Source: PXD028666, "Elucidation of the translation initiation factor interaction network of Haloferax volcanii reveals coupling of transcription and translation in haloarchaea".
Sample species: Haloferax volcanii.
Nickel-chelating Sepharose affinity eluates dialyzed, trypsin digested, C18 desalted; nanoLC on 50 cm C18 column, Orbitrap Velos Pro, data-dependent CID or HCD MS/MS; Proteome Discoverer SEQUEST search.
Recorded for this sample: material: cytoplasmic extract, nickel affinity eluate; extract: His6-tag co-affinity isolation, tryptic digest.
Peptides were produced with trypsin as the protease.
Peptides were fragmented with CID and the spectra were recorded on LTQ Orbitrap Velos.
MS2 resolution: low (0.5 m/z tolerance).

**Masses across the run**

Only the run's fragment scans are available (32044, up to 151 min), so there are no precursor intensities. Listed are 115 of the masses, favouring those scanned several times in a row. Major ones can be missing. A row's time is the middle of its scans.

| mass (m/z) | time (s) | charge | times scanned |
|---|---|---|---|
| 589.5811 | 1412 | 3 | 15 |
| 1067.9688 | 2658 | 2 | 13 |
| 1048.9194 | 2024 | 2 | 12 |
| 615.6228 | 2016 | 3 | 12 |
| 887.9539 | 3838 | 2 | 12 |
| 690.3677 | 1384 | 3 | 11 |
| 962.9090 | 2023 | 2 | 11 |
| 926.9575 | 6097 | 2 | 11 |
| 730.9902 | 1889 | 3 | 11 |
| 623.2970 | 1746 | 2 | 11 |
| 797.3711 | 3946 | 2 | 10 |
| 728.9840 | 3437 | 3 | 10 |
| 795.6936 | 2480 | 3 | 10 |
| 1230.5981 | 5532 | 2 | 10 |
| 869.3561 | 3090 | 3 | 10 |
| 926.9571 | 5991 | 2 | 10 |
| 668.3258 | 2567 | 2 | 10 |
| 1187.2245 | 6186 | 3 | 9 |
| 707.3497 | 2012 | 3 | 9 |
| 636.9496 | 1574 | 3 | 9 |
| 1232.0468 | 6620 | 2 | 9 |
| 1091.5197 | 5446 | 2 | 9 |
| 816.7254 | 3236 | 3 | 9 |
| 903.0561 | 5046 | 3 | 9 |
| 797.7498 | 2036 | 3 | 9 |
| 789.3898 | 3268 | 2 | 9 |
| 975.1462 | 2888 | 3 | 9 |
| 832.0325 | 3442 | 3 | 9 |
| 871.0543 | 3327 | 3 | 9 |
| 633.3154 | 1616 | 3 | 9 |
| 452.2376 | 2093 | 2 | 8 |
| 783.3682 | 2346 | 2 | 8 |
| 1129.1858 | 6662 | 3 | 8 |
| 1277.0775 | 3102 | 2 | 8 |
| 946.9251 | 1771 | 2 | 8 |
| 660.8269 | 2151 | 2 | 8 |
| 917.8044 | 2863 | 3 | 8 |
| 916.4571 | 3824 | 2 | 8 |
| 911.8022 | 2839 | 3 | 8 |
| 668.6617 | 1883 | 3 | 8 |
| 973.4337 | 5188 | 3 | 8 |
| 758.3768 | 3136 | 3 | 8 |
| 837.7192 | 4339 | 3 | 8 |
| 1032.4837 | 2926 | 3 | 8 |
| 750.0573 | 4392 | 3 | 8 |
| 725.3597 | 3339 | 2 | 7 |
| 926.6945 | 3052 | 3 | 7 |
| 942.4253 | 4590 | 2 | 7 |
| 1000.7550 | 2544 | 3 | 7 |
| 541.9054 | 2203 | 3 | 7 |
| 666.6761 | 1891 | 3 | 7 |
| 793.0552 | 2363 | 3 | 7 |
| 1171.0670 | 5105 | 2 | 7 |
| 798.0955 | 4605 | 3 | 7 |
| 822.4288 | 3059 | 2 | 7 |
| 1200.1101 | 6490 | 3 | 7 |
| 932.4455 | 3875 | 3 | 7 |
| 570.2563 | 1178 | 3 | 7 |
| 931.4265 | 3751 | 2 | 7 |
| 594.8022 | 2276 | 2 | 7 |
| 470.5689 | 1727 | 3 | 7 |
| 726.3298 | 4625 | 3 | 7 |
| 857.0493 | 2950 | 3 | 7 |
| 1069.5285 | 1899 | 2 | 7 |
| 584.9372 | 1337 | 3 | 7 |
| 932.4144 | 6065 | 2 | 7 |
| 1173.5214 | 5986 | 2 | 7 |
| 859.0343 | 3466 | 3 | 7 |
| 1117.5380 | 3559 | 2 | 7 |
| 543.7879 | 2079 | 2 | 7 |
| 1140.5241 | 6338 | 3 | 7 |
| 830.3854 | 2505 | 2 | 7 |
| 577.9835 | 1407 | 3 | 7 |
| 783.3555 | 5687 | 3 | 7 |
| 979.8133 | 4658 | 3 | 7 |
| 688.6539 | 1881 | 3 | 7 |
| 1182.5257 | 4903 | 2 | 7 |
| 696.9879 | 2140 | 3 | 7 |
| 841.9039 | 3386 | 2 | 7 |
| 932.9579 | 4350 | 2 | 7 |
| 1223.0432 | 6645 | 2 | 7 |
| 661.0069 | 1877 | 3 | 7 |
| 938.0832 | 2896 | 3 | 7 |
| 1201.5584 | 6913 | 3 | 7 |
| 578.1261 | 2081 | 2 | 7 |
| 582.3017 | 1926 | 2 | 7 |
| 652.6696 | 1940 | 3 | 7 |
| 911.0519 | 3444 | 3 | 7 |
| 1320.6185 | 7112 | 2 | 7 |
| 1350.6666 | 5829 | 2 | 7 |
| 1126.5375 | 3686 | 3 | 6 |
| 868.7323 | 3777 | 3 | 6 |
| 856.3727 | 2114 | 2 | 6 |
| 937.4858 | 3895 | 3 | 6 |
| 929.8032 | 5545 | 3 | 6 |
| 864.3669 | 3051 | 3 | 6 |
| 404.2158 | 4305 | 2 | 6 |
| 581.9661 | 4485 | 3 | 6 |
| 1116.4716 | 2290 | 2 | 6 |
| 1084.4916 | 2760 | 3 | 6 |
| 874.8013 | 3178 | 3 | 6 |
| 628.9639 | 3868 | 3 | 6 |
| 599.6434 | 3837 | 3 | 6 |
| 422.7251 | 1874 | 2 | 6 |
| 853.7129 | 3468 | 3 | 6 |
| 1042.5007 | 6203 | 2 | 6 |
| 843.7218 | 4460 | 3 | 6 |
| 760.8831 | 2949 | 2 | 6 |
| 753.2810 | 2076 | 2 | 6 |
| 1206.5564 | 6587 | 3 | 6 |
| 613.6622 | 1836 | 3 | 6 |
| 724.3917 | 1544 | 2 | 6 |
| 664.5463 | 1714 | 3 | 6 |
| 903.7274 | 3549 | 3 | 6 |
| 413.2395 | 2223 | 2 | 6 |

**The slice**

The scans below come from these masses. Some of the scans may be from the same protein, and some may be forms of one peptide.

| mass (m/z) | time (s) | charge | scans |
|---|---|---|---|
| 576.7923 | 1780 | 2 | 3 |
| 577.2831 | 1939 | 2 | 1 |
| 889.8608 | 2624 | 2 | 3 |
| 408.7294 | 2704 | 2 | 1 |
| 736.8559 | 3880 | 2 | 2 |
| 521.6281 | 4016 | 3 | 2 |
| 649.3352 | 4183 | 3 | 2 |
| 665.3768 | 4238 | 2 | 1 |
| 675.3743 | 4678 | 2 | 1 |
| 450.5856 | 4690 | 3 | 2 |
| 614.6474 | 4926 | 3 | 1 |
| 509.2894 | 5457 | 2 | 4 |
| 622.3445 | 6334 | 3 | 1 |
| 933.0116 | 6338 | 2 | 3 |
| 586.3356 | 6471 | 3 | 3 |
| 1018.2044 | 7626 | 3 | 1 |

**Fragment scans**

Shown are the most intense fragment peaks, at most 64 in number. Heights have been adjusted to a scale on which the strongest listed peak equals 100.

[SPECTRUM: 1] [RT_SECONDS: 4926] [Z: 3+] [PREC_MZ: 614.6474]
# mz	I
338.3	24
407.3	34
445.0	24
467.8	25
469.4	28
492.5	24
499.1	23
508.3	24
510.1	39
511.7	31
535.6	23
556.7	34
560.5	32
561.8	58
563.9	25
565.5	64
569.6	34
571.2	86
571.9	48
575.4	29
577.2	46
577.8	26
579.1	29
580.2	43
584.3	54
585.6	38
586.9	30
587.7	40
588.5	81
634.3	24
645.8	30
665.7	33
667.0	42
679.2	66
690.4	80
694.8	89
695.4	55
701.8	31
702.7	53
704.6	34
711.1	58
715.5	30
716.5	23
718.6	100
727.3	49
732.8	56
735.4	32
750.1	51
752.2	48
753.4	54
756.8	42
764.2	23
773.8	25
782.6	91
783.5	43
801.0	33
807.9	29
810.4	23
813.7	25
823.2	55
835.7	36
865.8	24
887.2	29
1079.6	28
Peaks accounted for: 338.3 b3; 407.3 y3; 588.5 b10^2; 715.5 b6-NH3; 718.6 b12^2; 782.6 y6; 783.5 y6 13C
Candidate: SHLHEQGRDDLFKFL
How sure: 0.90
From: Probable GTP-binding protein EngB (engB, A0A6C0V106)

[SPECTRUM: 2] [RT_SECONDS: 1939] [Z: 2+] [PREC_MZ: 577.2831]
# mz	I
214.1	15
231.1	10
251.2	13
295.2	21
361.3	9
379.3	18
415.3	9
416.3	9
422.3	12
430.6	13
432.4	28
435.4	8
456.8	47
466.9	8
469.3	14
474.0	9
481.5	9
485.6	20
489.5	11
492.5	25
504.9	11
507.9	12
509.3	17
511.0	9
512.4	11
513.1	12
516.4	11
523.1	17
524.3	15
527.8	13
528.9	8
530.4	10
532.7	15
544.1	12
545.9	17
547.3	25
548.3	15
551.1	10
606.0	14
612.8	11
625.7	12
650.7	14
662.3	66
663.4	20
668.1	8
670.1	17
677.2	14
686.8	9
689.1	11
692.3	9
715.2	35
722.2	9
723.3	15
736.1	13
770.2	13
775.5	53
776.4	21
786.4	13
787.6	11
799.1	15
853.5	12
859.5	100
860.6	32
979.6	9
Peaks accounted for: 361.3 b4-H2O; 379.3 b4; 415.3 y4-NH3; 432.4 y4; 456.8 y8^2; 492.5 b5; 547.3 y5; 662.3 y6; 663.4 y6 13C; 775.5 y7; 776.4 y7 13C; 979.6 b10
Candidate: AGLHLDN[+0.9840]GAER
How sure: 0.98
From: ATP phosphoribosyltransferase (hisG, A0A8T5CNS3)

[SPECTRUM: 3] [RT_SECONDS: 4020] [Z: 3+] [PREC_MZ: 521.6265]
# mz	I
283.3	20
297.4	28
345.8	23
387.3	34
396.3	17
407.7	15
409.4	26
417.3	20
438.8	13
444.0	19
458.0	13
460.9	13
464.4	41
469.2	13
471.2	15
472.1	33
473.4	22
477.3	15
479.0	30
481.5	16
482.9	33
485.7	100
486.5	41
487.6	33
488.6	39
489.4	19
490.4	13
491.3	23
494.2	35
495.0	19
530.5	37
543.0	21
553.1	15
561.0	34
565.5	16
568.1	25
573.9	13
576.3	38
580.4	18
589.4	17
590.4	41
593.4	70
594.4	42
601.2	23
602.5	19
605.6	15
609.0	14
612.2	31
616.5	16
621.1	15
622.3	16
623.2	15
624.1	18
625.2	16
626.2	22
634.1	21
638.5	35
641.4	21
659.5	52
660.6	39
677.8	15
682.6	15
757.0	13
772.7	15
Peaks accounted for: 297.4 b5^2; 345.8 b6^2; 396.3 b7^2; 417.3 y3; 464.4 b4; 485.7 y8^2; 530.5 y4; 573.9 b10^2; 593.4 b5; 659.5 y5; 772.7 y6
Candidate: GRLHEPTIELLER
How sure: 0.98
From: ATP phosphoribosyltransferase (hisG, A0A8T5CNS3)

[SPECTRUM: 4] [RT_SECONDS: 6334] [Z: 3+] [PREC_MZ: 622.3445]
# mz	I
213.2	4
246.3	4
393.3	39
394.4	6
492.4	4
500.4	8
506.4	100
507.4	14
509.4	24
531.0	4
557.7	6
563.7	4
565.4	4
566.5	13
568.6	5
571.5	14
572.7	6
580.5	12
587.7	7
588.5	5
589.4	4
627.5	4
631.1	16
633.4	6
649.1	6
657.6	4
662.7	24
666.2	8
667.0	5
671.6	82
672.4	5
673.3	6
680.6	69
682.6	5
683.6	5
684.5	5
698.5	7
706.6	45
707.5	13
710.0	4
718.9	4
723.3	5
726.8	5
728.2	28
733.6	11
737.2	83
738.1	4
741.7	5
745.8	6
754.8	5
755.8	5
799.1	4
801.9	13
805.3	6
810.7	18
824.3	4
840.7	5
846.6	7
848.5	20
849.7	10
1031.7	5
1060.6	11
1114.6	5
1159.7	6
Peaks accounted for: 246.3 y2; 393.3 y3; 394.4 y3 13C; 506.4 y4; 507.4 y4 13C; 509.4 y9^2; 531.0 b10^2; 571.5 b11-H2O^2; 580.5 b11^2; 631.1 b12^2; 671.6 b13-H2O^2; 680.6 b13^2; 706.6 y6; 707.5 y6 13C; 728.2 b14-H2O^2; 733.6 b7; 737.2 b14^2; 801.9 b15-H2O^2 or b15-NH3^2; 810.7 b15^2; 848.5 b8; 849.7 b8 13C; 1060.6 b10; 1159.7 b11
Candidate: KLYAGTVDPDVTVLFAR
How sure: 0.99
From: ATP phosphoribosyltransferase (hisG, A0A8T5CNS3)

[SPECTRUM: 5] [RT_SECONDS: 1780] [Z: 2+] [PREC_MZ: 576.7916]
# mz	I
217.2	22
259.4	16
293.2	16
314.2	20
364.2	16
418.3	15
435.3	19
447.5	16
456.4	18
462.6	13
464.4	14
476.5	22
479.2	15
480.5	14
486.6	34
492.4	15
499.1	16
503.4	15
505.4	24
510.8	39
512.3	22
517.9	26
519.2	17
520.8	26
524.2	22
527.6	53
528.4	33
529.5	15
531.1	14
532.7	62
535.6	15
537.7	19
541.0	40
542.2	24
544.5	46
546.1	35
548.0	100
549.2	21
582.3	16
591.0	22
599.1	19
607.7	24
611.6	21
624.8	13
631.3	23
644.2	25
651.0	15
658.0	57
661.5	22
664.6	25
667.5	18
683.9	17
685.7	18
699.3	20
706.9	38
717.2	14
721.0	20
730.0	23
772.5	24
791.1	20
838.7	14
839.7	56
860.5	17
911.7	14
Peaks accounted for: none made
Candidate: no confident match

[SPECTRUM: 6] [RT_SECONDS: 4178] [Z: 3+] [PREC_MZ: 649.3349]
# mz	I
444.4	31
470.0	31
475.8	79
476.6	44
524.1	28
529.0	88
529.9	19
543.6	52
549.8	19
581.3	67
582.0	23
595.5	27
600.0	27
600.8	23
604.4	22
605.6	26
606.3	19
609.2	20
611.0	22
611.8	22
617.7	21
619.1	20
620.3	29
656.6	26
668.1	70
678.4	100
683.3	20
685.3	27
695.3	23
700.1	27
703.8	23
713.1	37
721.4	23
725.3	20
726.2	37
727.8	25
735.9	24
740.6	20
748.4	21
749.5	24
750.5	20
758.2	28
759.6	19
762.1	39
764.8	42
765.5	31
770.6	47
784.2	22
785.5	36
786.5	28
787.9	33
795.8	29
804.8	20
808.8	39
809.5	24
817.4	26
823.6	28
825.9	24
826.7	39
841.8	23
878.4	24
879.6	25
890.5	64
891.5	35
Peaks accounted for: 444.4 y4; 524.1 b8^2; 529.0 y9^2; 543.6 y5; 581.3 b9^2; 656.6 y6; 678.4 b5; 713.1 y12^2; 770.6 y13^2; 785.5 y7; 890.5 b7; 891.5 b7 13C
Candidate: MFQDRPDRDEIVLVGR
How sure: 0.99
From: Probable GTP-binding protein EngB (engB, A0A6C0V106)

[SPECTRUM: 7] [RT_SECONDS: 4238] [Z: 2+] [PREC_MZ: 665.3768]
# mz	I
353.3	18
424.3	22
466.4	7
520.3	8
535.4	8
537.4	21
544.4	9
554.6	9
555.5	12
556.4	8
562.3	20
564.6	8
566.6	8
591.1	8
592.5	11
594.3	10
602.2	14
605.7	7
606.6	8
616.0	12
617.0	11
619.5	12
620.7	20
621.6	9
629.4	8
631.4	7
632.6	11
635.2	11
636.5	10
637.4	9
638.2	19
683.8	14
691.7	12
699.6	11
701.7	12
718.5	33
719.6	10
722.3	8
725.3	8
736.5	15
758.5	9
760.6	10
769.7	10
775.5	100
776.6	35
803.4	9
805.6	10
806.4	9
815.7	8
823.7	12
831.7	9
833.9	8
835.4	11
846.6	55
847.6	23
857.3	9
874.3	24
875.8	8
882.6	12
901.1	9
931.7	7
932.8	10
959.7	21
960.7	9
Peaks accounted for: 353.3 b4-H2O; 466.4 b5-H2O; 537.4 b6-H2O; 544.4 y5-H2O; 555.5 b6; 562.3 y5; 718.5 y7; 719.6 y7 13C; 758.5 y8-NH3; 775.5 y8; 776.6 y8 13C; 846.6 y9; 847.6 y9 13C; 882.6 b10; 959.7 y10; 960.7 y10 13C
Candidate: ALSVLAGGVNSSVR
How sure: 0.99
From: Glutamate-1-semialdehyde 2,1-aminomutase (hemL, A0A8T5BYR5)

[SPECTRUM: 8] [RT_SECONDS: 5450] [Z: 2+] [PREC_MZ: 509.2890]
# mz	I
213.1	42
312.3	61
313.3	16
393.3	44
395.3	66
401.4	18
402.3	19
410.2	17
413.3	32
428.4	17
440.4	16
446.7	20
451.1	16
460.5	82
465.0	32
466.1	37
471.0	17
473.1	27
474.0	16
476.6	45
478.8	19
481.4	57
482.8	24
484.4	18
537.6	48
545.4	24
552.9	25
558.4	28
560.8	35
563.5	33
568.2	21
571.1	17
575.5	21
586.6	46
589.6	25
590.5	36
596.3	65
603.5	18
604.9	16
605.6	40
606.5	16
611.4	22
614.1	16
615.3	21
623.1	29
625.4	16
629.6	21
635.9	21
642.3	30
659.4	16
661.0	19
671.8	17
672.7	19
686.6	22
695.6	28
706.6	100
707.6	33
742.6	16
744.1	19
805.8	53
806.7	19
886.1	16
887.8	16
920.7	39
Relative to scan 4, the neutral mass is about 847.45 Da lighter. The peaks in common include scan 4's y3 and y6. Moved by the same mass: scan 4's b10 to 213.1 (b2 here), b11 to 312.3 (b3 here).
Peaks accounted for: 213.1 b2; 312.3 b3; 393.3 y3; 413.3 b4; 605.6 y5; 606.5 y5 13C; 625.4 b6; 706.6 y6; 707.6 y6 13C; 805.8 y7; 806.7 y7 13C; 920.7 y8
Candidate: PDVTVLFAR
How sure: 0.98
From: ATP phosphoribosyltransferase (hisG, A0A8T5CNS3)

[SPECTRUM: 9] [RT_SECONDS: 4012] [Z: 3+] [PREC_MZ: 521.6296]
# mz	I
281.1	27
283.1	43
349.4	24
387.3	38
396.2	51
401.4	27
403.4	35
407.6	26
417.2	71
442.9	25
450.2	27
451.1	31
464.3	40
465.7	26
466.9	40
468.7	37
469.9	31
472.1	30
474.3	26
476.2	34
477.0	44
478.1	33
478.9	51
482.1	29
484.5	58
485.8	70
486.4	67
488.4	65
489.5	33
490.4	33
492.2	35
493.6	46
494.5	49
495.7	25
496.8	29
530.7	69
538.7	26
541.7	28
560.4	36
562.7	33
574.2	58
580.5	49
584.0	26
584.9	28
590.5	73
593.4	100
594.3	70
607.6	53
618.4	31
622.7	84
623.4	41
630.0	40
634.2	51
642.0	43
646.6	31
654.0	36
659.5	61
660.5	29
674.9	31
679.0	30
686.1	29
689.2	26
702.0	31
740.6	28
The same precursor as scan 3 and at about the same time. Shared peaks include that scan's b4, b5, b10^2, y3 and y5.
Peaks accounted for: 417.2 y3; 464.3 b4; 574.2 b10^2; 593.4 b5; 659.5 y5; 660.5 y5 13C; 686.1 b12-H2O^2
Candidate: GRLHEPTIELLER
How sure: 0.90
From: ATP phosphoribosyltransferase (hisG, A0A8T5CNS3)

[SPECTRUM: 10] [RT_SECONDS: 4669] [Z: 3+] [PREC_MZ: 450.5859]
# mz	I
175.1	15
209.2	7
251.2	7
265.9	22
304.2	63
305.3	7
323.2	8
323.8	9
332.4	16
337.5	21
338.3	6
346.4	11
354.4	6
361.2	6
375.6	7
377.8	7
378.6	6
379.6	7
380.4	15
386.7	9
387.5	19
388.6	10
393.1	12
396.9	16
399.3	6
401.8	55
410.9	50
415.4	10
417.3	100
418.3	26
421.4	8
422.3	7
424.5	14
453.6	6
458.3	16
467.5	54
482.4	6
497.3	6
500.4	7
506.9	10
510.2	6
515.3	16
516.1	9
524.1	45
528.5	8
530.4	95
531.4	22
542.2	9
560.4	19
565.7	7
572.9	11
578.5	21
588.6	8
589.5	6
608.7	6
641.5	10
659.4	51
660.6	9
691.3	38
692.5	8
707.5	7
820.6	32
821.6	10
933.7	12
Compared with scan 3, the neutral mass is about 213.12 Da lighter. The peaks in common include scan 3's y3, y4 and y5. Shifted by that mass, divided by the ion's charge: that scan's b4 to 251.2 (b2 here), b5 to 380.4 (b3 here), b10^2 to 467.5 (b8^2 here).
Peaks accounted for: 175.1 y1; 209.2 y3^2; 251.2 b2; 265.9 y4^2; 304.2 y2; 337.5 b6-H2O^2; 346.4 b6^2; 380.4 b3; 386.7 y6^2; 399.3 y3-H2O; 401.8 b7-H2O^2; 410.9 b7^2; 417.3 y3; 418.3 y3 13C; 458.3 b8-H2O^2; 467.5 b8^2; 524.1 b9^2; 530.4 y4; 531.4 y4 13C; 560.4 b5-H2O; 578.5 b5; 588.6 b10^2; 659.4 y5; 660.6 y5 13C; 691.3 b6; 692.5 b6 13C; 820.6 b7; 821.6 b7 13C; 933.7 b8
Candidate: LHEPTIELLER
How sure: 0.99
From: ATP phosphoribosyltransferase (hisG, A0A8T5CNS3)

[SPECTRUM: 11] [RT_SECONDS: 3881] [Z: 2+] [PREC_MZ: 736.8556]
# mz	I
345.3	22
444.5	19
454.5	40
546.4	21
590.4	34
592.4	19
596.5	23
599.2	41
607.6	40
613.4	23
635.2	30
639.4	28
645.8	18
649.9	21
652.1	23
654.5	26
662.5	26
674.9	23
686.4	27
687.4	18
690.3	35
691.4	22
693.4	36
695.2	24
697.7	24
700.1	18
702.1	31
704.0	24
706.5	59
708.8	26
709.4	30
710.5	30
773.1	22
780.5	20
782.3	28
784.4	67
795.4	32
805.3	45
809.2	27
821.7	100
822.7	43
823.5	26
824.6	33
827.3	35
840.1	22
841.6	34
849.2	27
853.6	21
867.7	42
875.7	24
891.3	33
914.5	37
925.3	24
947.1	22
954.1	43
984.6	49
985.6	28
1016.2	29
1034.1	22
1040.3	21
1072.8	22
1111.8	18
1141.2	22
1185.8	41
Peaks accounted for: 345.3 y3; 444.5 y4; 607.6 y5; 706.5 y6; 821.7 y7; 822.7 y7 13C; 984.6 y8; 985.6 y8 13C; 1185.8 y10
Candidate: TGENSYDVYVVAR
How sure: 0.99
From: Cytochrome c oxidase subunit II (JK351_10205, A0A8T5CBH5)

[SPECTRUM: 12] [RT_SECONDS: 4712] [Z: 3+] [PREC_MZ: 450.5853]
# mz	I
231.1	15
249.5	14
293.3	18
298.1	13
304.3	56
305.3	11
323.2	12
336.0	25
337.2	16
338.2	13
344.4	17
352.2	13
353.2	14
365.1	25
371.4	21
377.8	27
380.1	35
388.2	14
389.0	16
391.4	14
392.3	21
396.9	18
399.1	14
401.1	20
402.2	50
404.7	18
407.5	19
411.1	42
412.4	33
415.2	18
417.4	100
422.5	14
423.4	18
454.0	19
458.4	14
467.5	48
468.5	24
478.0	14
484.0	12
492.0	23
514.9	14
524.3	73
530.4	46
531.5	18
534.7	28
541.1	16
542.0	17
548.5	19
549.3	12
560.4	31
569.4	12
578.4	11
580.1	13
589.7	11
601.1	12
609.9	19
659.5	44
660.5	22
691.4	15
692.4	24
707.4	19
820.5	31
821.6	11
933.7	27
The same precursor as scan 10. The peaks in common include scan 10's b7, b7^2, b8^2, b9^2, y2, y3, y4 and y5.
Peaks accounted for: 304.3 y2; 411.1 b7^2; 417.4 y3; 467.5 b8^2; 524.3 b9^2; 530.4 y4; 531.5 y4 13C; 560.4 b5-H2O; 578.4 b5; 659.5 y5; 660.5 y5 13C; 691.4 b6; 820.5 b7; 821.6 b7 13C
Candidate: LHEPTIELLER
How sure: 0.99
From: ATP phosphoribosyltransferase (hisG, A0A8T5CNS3)

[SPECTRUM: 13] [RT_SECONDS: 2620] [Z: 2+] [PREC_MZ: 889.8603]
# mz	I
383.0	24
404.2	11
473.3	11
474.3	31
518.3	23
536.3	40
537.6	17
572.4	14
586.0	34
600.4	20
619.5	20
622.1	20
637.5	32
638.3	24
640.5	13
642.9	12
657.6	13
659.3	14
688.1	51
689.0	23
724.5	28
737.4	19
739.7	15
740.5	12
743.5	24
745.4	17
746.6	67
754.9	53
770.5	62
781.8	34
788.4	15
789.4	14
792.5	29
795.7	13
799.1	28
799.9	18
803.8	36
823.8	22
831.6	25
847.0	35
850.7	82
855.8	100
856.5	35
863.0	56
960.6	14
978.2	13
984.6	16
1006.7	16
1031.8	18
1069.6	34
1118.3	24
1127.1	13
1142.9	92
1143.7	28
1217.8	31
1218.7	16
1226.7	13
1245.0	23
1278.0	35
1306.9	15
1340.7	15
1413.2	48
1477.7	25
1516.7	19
Peaks accounted for: 474.3 y4; 518.3 b5-H2O; 536.3 b5; 619.5 b6-H2O; 637.5 b6; 745.4 y7; 1142.9 y10; 1143.7 y10 13C; 1226.7 y11-NH3; 1340.7 y12-H2O
Candidate: AGEYDTPYHPSSPDNE
How sure: 0.90
From: Chorismate synthase (aroC, A0A8T5C707)

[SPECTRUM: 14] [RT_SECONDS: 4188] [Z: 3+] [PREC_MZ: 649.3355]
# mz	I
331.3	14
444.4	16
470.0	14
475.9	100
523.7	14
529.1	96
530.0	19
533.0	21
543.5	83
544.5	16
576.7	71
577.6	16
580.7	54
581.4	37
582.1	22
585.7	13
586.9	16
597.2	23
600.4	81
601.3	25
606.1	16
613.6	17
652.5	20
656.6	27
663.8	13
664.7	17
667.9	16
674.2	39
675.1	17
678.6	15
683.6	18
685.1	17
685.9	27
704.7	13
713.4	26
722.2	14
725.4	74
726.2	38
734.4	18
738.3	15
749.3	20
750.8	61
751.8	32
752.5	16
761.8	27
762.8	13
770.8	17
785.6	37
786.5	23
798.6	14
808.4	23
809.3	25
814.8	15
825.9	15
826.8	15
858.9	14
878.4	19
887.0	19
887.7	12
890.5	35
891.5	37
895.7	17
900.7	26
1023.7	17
Same precursor as scan 6 and at about the same time. The peaks in common include scan 6's b7, b9^2, y4, y5, y6, y7, y9^2 and y13^2.
Peaks accounted for: 331.3 y3; 444.4 y4; 475.9 y12^3; 529.1 y9^2; 543.5 y5; 544.5 y5 13C; 581.4 b9^2; 656.6 y6; 770.8 y13^2; 785.6 y7; 786.5 y7 13C; 890.5 b7; 900.7 y8
Candidate: MFQDRPDRDEIVLVGR
How sure: 0.99
From: Probable GTP-binding protein EngB (engB, A0A6C0V106)

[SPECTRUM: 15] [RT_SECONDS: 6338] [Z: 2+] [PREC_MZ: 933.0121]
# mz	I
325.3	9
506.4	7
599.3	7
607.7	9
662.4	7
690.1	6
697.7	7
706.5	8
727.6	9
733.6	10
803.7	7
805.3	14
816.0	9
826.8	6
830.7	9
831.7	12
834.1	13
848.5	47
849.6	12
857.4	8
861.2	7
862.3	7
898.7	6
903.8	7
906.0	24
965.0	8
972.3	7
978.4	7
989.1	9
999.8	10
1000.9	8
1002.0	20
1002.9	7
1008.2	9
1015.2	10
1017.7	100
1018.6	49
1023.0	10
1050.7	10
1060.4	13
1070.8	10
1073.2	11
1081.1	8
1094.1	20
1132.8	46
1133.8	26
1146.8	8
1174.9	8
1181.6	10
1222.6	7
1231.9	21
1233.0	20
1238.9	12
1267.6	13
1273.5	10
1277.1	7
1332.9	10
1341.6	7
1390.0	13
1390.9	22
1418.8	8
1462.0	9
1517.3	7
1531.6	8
The same neutral mass as scan 4, at another charge and at about the same time. Shared peaks include that scan's b7, b8, b10, y4 and y6.
Peaks accounted for: 506.4 y4; 607.7 y11-H2O^2; 706.5 y6; 733.6 b7; 831.7 b8-NH3; 848.5 b8; 849.6 b8 13C; 1017.7 y9; 1018.6 y9 13C; 1060.4 b10; 1132.8 y10; 1133.8 y10 13C; 1231.9 y11; 1233.0 y11 13C; 1332.9 y12; 1390.0 y13
Candidate: KLYAGTVDPDVTVLFAR
How sure: 0.99
From: ATP phosphoribosyltransferase (hisG, A0A8T5CNS3)

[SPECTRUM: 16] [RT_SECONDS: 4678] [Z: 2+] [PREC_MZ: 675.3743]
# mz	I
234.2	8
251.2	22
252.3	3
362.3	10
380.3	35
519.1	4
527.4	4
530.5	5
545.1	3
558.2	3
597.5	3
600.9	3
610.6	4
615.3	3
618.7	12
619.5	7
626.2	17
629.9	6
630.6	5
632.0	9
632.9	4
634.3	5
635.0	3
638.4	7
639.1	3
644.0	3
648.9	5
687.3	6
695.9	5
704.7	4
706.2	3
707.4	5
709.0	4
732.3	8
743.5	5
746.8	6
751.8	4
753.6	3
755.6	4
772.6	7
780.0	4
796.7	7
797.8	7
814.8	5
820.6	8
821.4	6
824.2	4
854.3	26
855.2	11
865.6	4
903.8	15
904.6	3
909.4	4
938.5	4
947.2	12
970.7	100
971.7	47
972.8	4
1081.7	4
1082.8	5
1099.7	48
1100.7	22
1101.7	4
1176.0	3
The same neutral mass as scan 10, in a different charge state and at about the same time. Shared peaks include scan 10's b2, b3, b7 and y4.
Peaks accounted for: 234.2 b2-NH3; 251.2 b2; 362.3 b3-H2O; 380.3 b3; 530.5 y4; 755.6 y6-NH3; 772.6 y6; 820.6 b7; 970.7 y8; 971.7 y8 13C; 1081.7 y9-H2O; 1099.7 y9; 1100.7 y9 13C
Candidate: LHEPTIELLER
How sure: 0.99
From: ATP phosphoribosyltransferase (hisG, A0A8T5CNS3)

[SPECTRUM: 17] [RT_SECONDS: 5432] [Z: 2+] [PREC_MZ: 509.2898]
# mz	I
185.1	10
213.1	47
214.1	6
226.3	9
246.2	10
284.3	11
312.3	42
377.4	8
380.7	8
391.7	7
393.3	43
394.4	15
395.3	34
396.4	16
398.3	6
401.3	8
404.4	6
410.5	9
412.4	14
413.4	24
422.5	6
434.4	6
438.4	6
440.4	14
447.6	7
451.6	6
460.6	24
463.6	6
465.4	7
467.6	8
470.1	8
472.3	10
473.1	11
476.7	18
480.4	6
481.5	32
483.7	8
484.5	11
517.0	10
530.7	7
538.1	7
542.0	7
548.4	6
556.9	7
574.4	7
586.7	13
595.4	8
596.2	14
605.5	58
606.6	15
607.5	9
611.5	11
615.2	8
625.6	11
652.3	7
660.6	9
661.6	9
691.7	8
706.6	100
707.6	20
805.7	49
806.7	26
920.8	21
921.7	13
Same precursor as scan 8 and at about the same time. The peaks in common include that scan's b3, b4, b6, y3, y5, y6, y7 and y8.
Peaks accounted for: 185.1 a2; 213.1 b2; 246.2 y2; 284.3 a3; 312.3 b3; 393.3 y3; 394.4 y3 13C; 395.3 b4-H2O; 413.4 b4; 605.5 y5; 606.6 y5 13C; 625.6 b6; 706.6 y6; 707.6 y6 13C; 805.7 y7; 806.7 y7 13C; 920.8 y8; 921.7 y8 13C
Candidate: PDVTVLFAR
How sure: 0.99
From: ATP phosphoribosyltransferase (hisG, A0A8T5CNS3)

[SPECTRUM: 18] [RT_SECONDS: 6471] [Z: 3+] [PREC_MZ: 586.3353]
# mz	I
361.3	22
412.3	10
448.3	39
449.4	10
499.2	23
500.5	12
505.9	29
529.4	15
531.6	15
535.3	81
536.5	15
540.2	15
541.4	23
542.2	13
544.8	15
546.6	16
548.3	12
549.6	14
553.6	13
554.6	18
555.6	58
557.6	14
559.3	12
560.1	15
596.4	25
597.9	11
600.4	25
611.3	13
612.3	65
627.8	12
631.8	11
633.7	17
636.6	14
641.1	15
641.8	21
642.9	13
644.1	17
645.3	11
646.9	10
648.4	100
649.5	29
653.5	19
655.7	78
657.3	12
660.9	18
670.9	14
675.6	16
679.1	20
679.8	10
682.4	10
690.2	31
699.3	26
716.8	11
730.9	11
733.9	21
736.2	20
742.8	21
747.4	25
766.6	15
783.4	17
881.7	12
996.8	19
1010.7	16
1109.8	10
Peaks accounted for: 361.3 y3; 448.3 y4; 449.4 y4 13C; 505.9 b9^2; 535.3 y5; 536.5 y5 13C; 555.6 b10^2; 612.3 b11^2; 648.4 y6; 649.5 y6 13C; 653.5 b6; 655.7 b12^2; 690.2 b13-H2O^2; 747.4 y7; 766.6 b7; 1010.7 b9
Candidate: VNRLAVIDEVLSSSVR
How sure: 0.99
From: ATP phosphoribosyltransferase (hisG, A0A8T5CNS3)

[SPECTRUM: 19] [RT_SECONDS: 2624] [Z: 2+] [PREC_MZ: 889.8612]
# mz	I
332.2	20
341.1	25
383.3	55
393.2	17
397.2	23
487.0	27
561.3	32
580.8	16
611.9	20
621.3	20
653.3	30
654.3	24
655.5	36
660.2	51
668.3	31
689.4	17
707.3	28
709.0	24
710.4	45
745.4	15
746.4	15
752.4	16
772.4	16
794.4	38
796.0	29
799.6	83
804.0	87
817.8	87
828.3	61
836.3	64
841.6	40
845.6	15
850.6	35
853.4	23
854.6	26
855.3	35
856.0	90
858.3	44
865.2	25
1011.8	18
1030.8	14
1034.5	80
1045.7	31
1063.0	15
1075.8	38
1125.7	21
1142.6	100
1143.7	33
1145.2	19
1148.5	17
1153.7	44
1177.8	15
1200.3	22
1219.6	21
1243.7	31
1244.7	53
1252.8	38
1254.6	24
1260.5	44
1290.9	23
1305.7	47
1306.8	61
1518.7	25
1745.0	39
Peaks accounted for: 393.2 a4; 561.3 y5; 653.3 b12^2; 745.4 y7; 752.4 y13-H2O^2; 845.6 y15-H2O^2; 854.6 y15^2; 1034.5 b9; 1045.7 y9; 1125.7 y10-NH3; 1142.6 y10; 1143.7 y10 13C; 1243.7 y11; 1305.7 b12
Candidate: AGEYDTPYHPSSPDNE
How sure: 0.90
From: Chorismate synthase (aroC, A0A8T5C707)

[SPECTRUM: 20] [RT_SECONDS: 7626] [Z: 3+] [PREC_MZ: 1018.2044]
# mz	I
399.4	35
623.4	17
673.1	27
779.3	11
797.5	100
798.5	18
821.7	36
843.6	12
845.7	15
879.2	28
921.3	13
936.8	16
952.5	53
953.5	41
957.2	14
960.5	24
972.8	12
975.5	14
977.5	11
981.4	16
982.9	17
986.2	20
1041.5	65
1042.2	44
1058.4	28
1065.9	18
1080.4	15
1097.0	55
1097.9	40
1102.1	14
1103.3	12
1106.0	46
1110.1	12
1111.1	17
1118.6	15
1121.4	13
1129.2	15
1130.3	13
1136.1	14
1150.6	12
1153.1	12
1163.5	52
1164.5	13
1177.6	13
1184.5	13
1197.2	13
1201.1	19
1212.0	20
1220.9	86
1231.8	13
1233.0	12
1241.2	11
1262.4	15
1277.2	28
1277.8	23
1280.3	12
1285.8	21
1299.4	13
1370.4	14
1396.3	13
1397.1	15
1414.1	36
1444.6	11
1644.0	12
Peaks accounted for: 399.4 y7^2; 673.1 y12^2; 779.3 y7-H2O; 797.5 y7; 798.5 y7 13C; 821.7 y15^2; 843.6 b7; 879.2 y16^2; 936.8 y17^2; 960.5 b26^3; 1041.5 y19^2; 1106.0 y20^2; 1163.5 y21^2; 1177.6 b21^2; 1220.9 y22^2; 1241.2 b22^2; 1277.2 y23^2; 1370.4 y24^2; 1414.1 y25^2
Candidate: LLSWLDDQPIDDLLAPVHVDPQPGSRR
How sure: 0.99
From: Creatininase family protein (JK351_00635, A0A8T5BV69)

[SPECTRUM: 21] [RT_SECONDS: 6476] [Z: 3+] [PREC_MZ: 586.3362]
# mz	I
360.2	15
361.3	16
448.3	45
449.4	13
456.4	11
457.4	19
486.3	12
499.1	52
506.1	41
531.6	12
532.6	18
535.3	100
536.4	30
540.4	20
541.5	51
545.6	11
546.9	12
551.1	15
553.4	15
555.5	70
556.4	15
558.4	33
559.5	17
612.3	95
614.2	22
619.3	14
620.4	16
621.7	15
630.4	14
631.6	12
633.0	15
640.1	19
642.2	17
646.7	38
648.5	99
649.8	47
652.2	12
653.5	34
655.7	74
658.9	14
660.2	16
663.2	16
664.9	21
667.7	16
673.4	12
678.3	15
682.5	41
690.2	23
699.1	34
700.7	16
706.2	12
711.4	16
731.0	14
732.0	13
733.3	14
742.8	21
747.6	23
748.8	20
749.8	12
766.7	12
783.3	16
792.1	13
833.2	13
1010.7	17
Same precursor as scan 18 and at about the same time. The peaks in common include that scan's b10^2, b11^2, b12^2, y3, y4, y5, y6 and y7.
Peaks accounted for: 361.3 y3; 448.3 y4; 449.4 y4 13C; 506.1 b9^2; 535.3 y5; 536.4 y5 13C; 555.5 b10^2; 612.3 b11^2; 630.4 y6-H2O; 648.5 y6; 653.5 b6; 655.7 b12^2; 699.1 b13^2; 747.6 y7; 792.1 b15^2; 1010.7 b9
Candidate: VNRLAVIDEVLSSSVR
How sure: 0.99
From: ATP phosphoribosyltransferase (hisG, A0A8T5CNS3)

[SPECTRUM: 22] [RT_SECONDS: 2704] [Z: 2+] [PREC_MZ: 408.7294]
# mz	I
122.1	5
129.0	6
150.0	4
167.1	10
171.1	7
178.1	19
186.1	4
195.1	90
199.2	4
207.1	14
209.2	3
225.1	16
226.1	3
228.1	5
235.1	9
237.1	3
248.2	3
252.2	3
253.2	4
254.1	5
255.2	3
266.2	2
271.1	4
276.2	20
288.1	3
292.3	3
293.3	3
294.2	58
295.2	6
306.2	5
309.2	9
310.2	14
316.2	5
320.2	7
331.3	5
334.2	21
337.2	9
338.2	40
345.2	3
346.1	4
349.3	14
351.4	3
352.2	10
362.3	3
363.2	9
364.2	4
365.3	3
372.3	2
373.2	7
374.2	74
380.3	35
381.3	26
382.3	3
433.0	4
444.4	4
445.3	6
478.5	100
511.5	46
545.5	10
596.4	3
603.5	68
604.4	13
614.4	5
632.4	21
Peaks accounted for: none made
Candidate: unknown

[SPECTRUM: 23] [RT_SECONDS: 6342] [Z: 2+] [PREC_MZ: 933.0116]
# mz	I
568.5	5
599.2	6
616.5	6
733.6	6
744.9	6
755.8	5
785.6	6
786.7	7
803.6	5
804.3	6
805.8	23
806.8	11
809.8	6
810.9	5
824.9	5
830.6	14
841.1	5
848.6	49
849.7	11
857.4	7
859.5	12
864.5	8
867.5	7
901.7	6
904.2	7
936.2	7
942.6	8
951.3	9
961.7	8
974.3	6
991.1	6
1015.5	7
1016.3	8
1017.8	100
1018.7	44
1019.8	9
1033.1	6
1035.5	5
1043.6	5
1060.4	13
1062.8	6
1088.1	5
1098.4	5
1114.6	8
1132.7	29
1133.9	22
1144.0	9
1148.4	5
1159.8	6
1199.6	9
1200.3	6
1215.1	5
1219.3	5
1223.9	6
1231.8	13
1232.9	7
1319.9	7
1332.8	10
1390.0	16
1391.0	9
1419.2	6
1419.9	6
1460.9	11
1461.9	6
The same precursor as scan 15 and at about the same time. Shared peaks include scan 15's b7, b8, y9, y10, y11, y12 and y13.
Peaks accounted for: 733.6 b7; 805.8 y7; 806.8 y7 13C; 830.6 b8-H2O; 848.6 b8; 849.7 b8 13C; 1017.8 y9; 1018.7 y9 13C; 1043.6 b10-NH3; 1132.7 y10; 1133.9 y10 13C; 1159.8 b11; 1231.8 y11; 1232.9 y11 13C; 1332.8 y12; 1390.0 y13; 1391.0 y13 13C; 1460.9 y14; 1461.9 y14 13C
Candidate: KLYAGTVDPDVTVLFAR
How sure: 0.99
From: ATP phosphoribosyltransferase (hisG, A0A8T5CNS3)

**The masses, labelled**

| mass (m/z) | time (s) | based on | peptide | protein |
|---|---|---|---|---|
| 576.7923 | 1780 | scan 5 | unknown | - |
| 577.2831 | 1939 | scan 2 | AGLHLDN[+0.9840]GAER | hisG |
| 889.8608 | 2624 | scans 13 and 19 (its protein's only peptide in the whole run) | AGEYDTPYHPSSPDNE | aroC (rests on one peptide) |
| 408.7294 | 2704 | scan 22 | unknown | - |
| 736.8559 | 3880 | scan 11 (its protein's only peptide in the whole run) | TGENSYDVYVVAR | Cytochrome c oxidase subunit II (A0A8T5CBH5) (rests on one peptide) |
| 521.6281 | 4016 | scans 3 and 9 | GRLHEPTIELLER | hisG |
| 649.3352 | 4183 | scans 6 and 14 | MFQDRPDRDEIVLVGR | engB |
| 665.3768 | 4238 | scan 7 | ALSVLAGGVNSSVR | hemL |
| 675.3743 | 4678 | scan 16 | LHEPTIELLER | hisG |
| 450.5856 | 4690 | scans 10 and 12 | LHEPTIELLER | hisG |
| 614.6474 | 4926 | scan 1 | SHLHEQGRDDLFKFL | engB |
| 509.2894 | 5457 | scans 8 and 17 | PDVTVLFAR | hisG |
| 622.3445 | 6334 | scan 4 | KLYAGTVDPDVTVLFAR | hisG |
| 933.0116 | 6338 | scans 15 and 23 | KLYAGTVDPDVTVLFAR | hisG |
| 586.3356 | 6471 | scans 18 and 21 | VNRLAVIDEVLSSSVR | hisG |
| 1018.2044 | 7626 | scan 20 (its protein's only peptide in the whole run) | LLSWLDDQPIDDLLAPVHVDPQPGSRR | Creatininase family protein (A0A8T5BV69) (rests on one peptide) |

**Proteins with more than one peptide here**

- Scans 1, 6 and 14: 2 peptides of Probable GTP-binding protein EngB (engB, A0A6C0V106). These scans cover residues 1-16 and 191-205 of its 205 residues.
- Scans 2, 3, 4, 8, 9, 10, 12, 15, 16, 17, 18, 21 and 23: 6 peptides of ATP phosphoribosyltransferase (hisG, A0A8T5CNS3). These scans cover residues 9-49 and 165-180 of its 281 residues.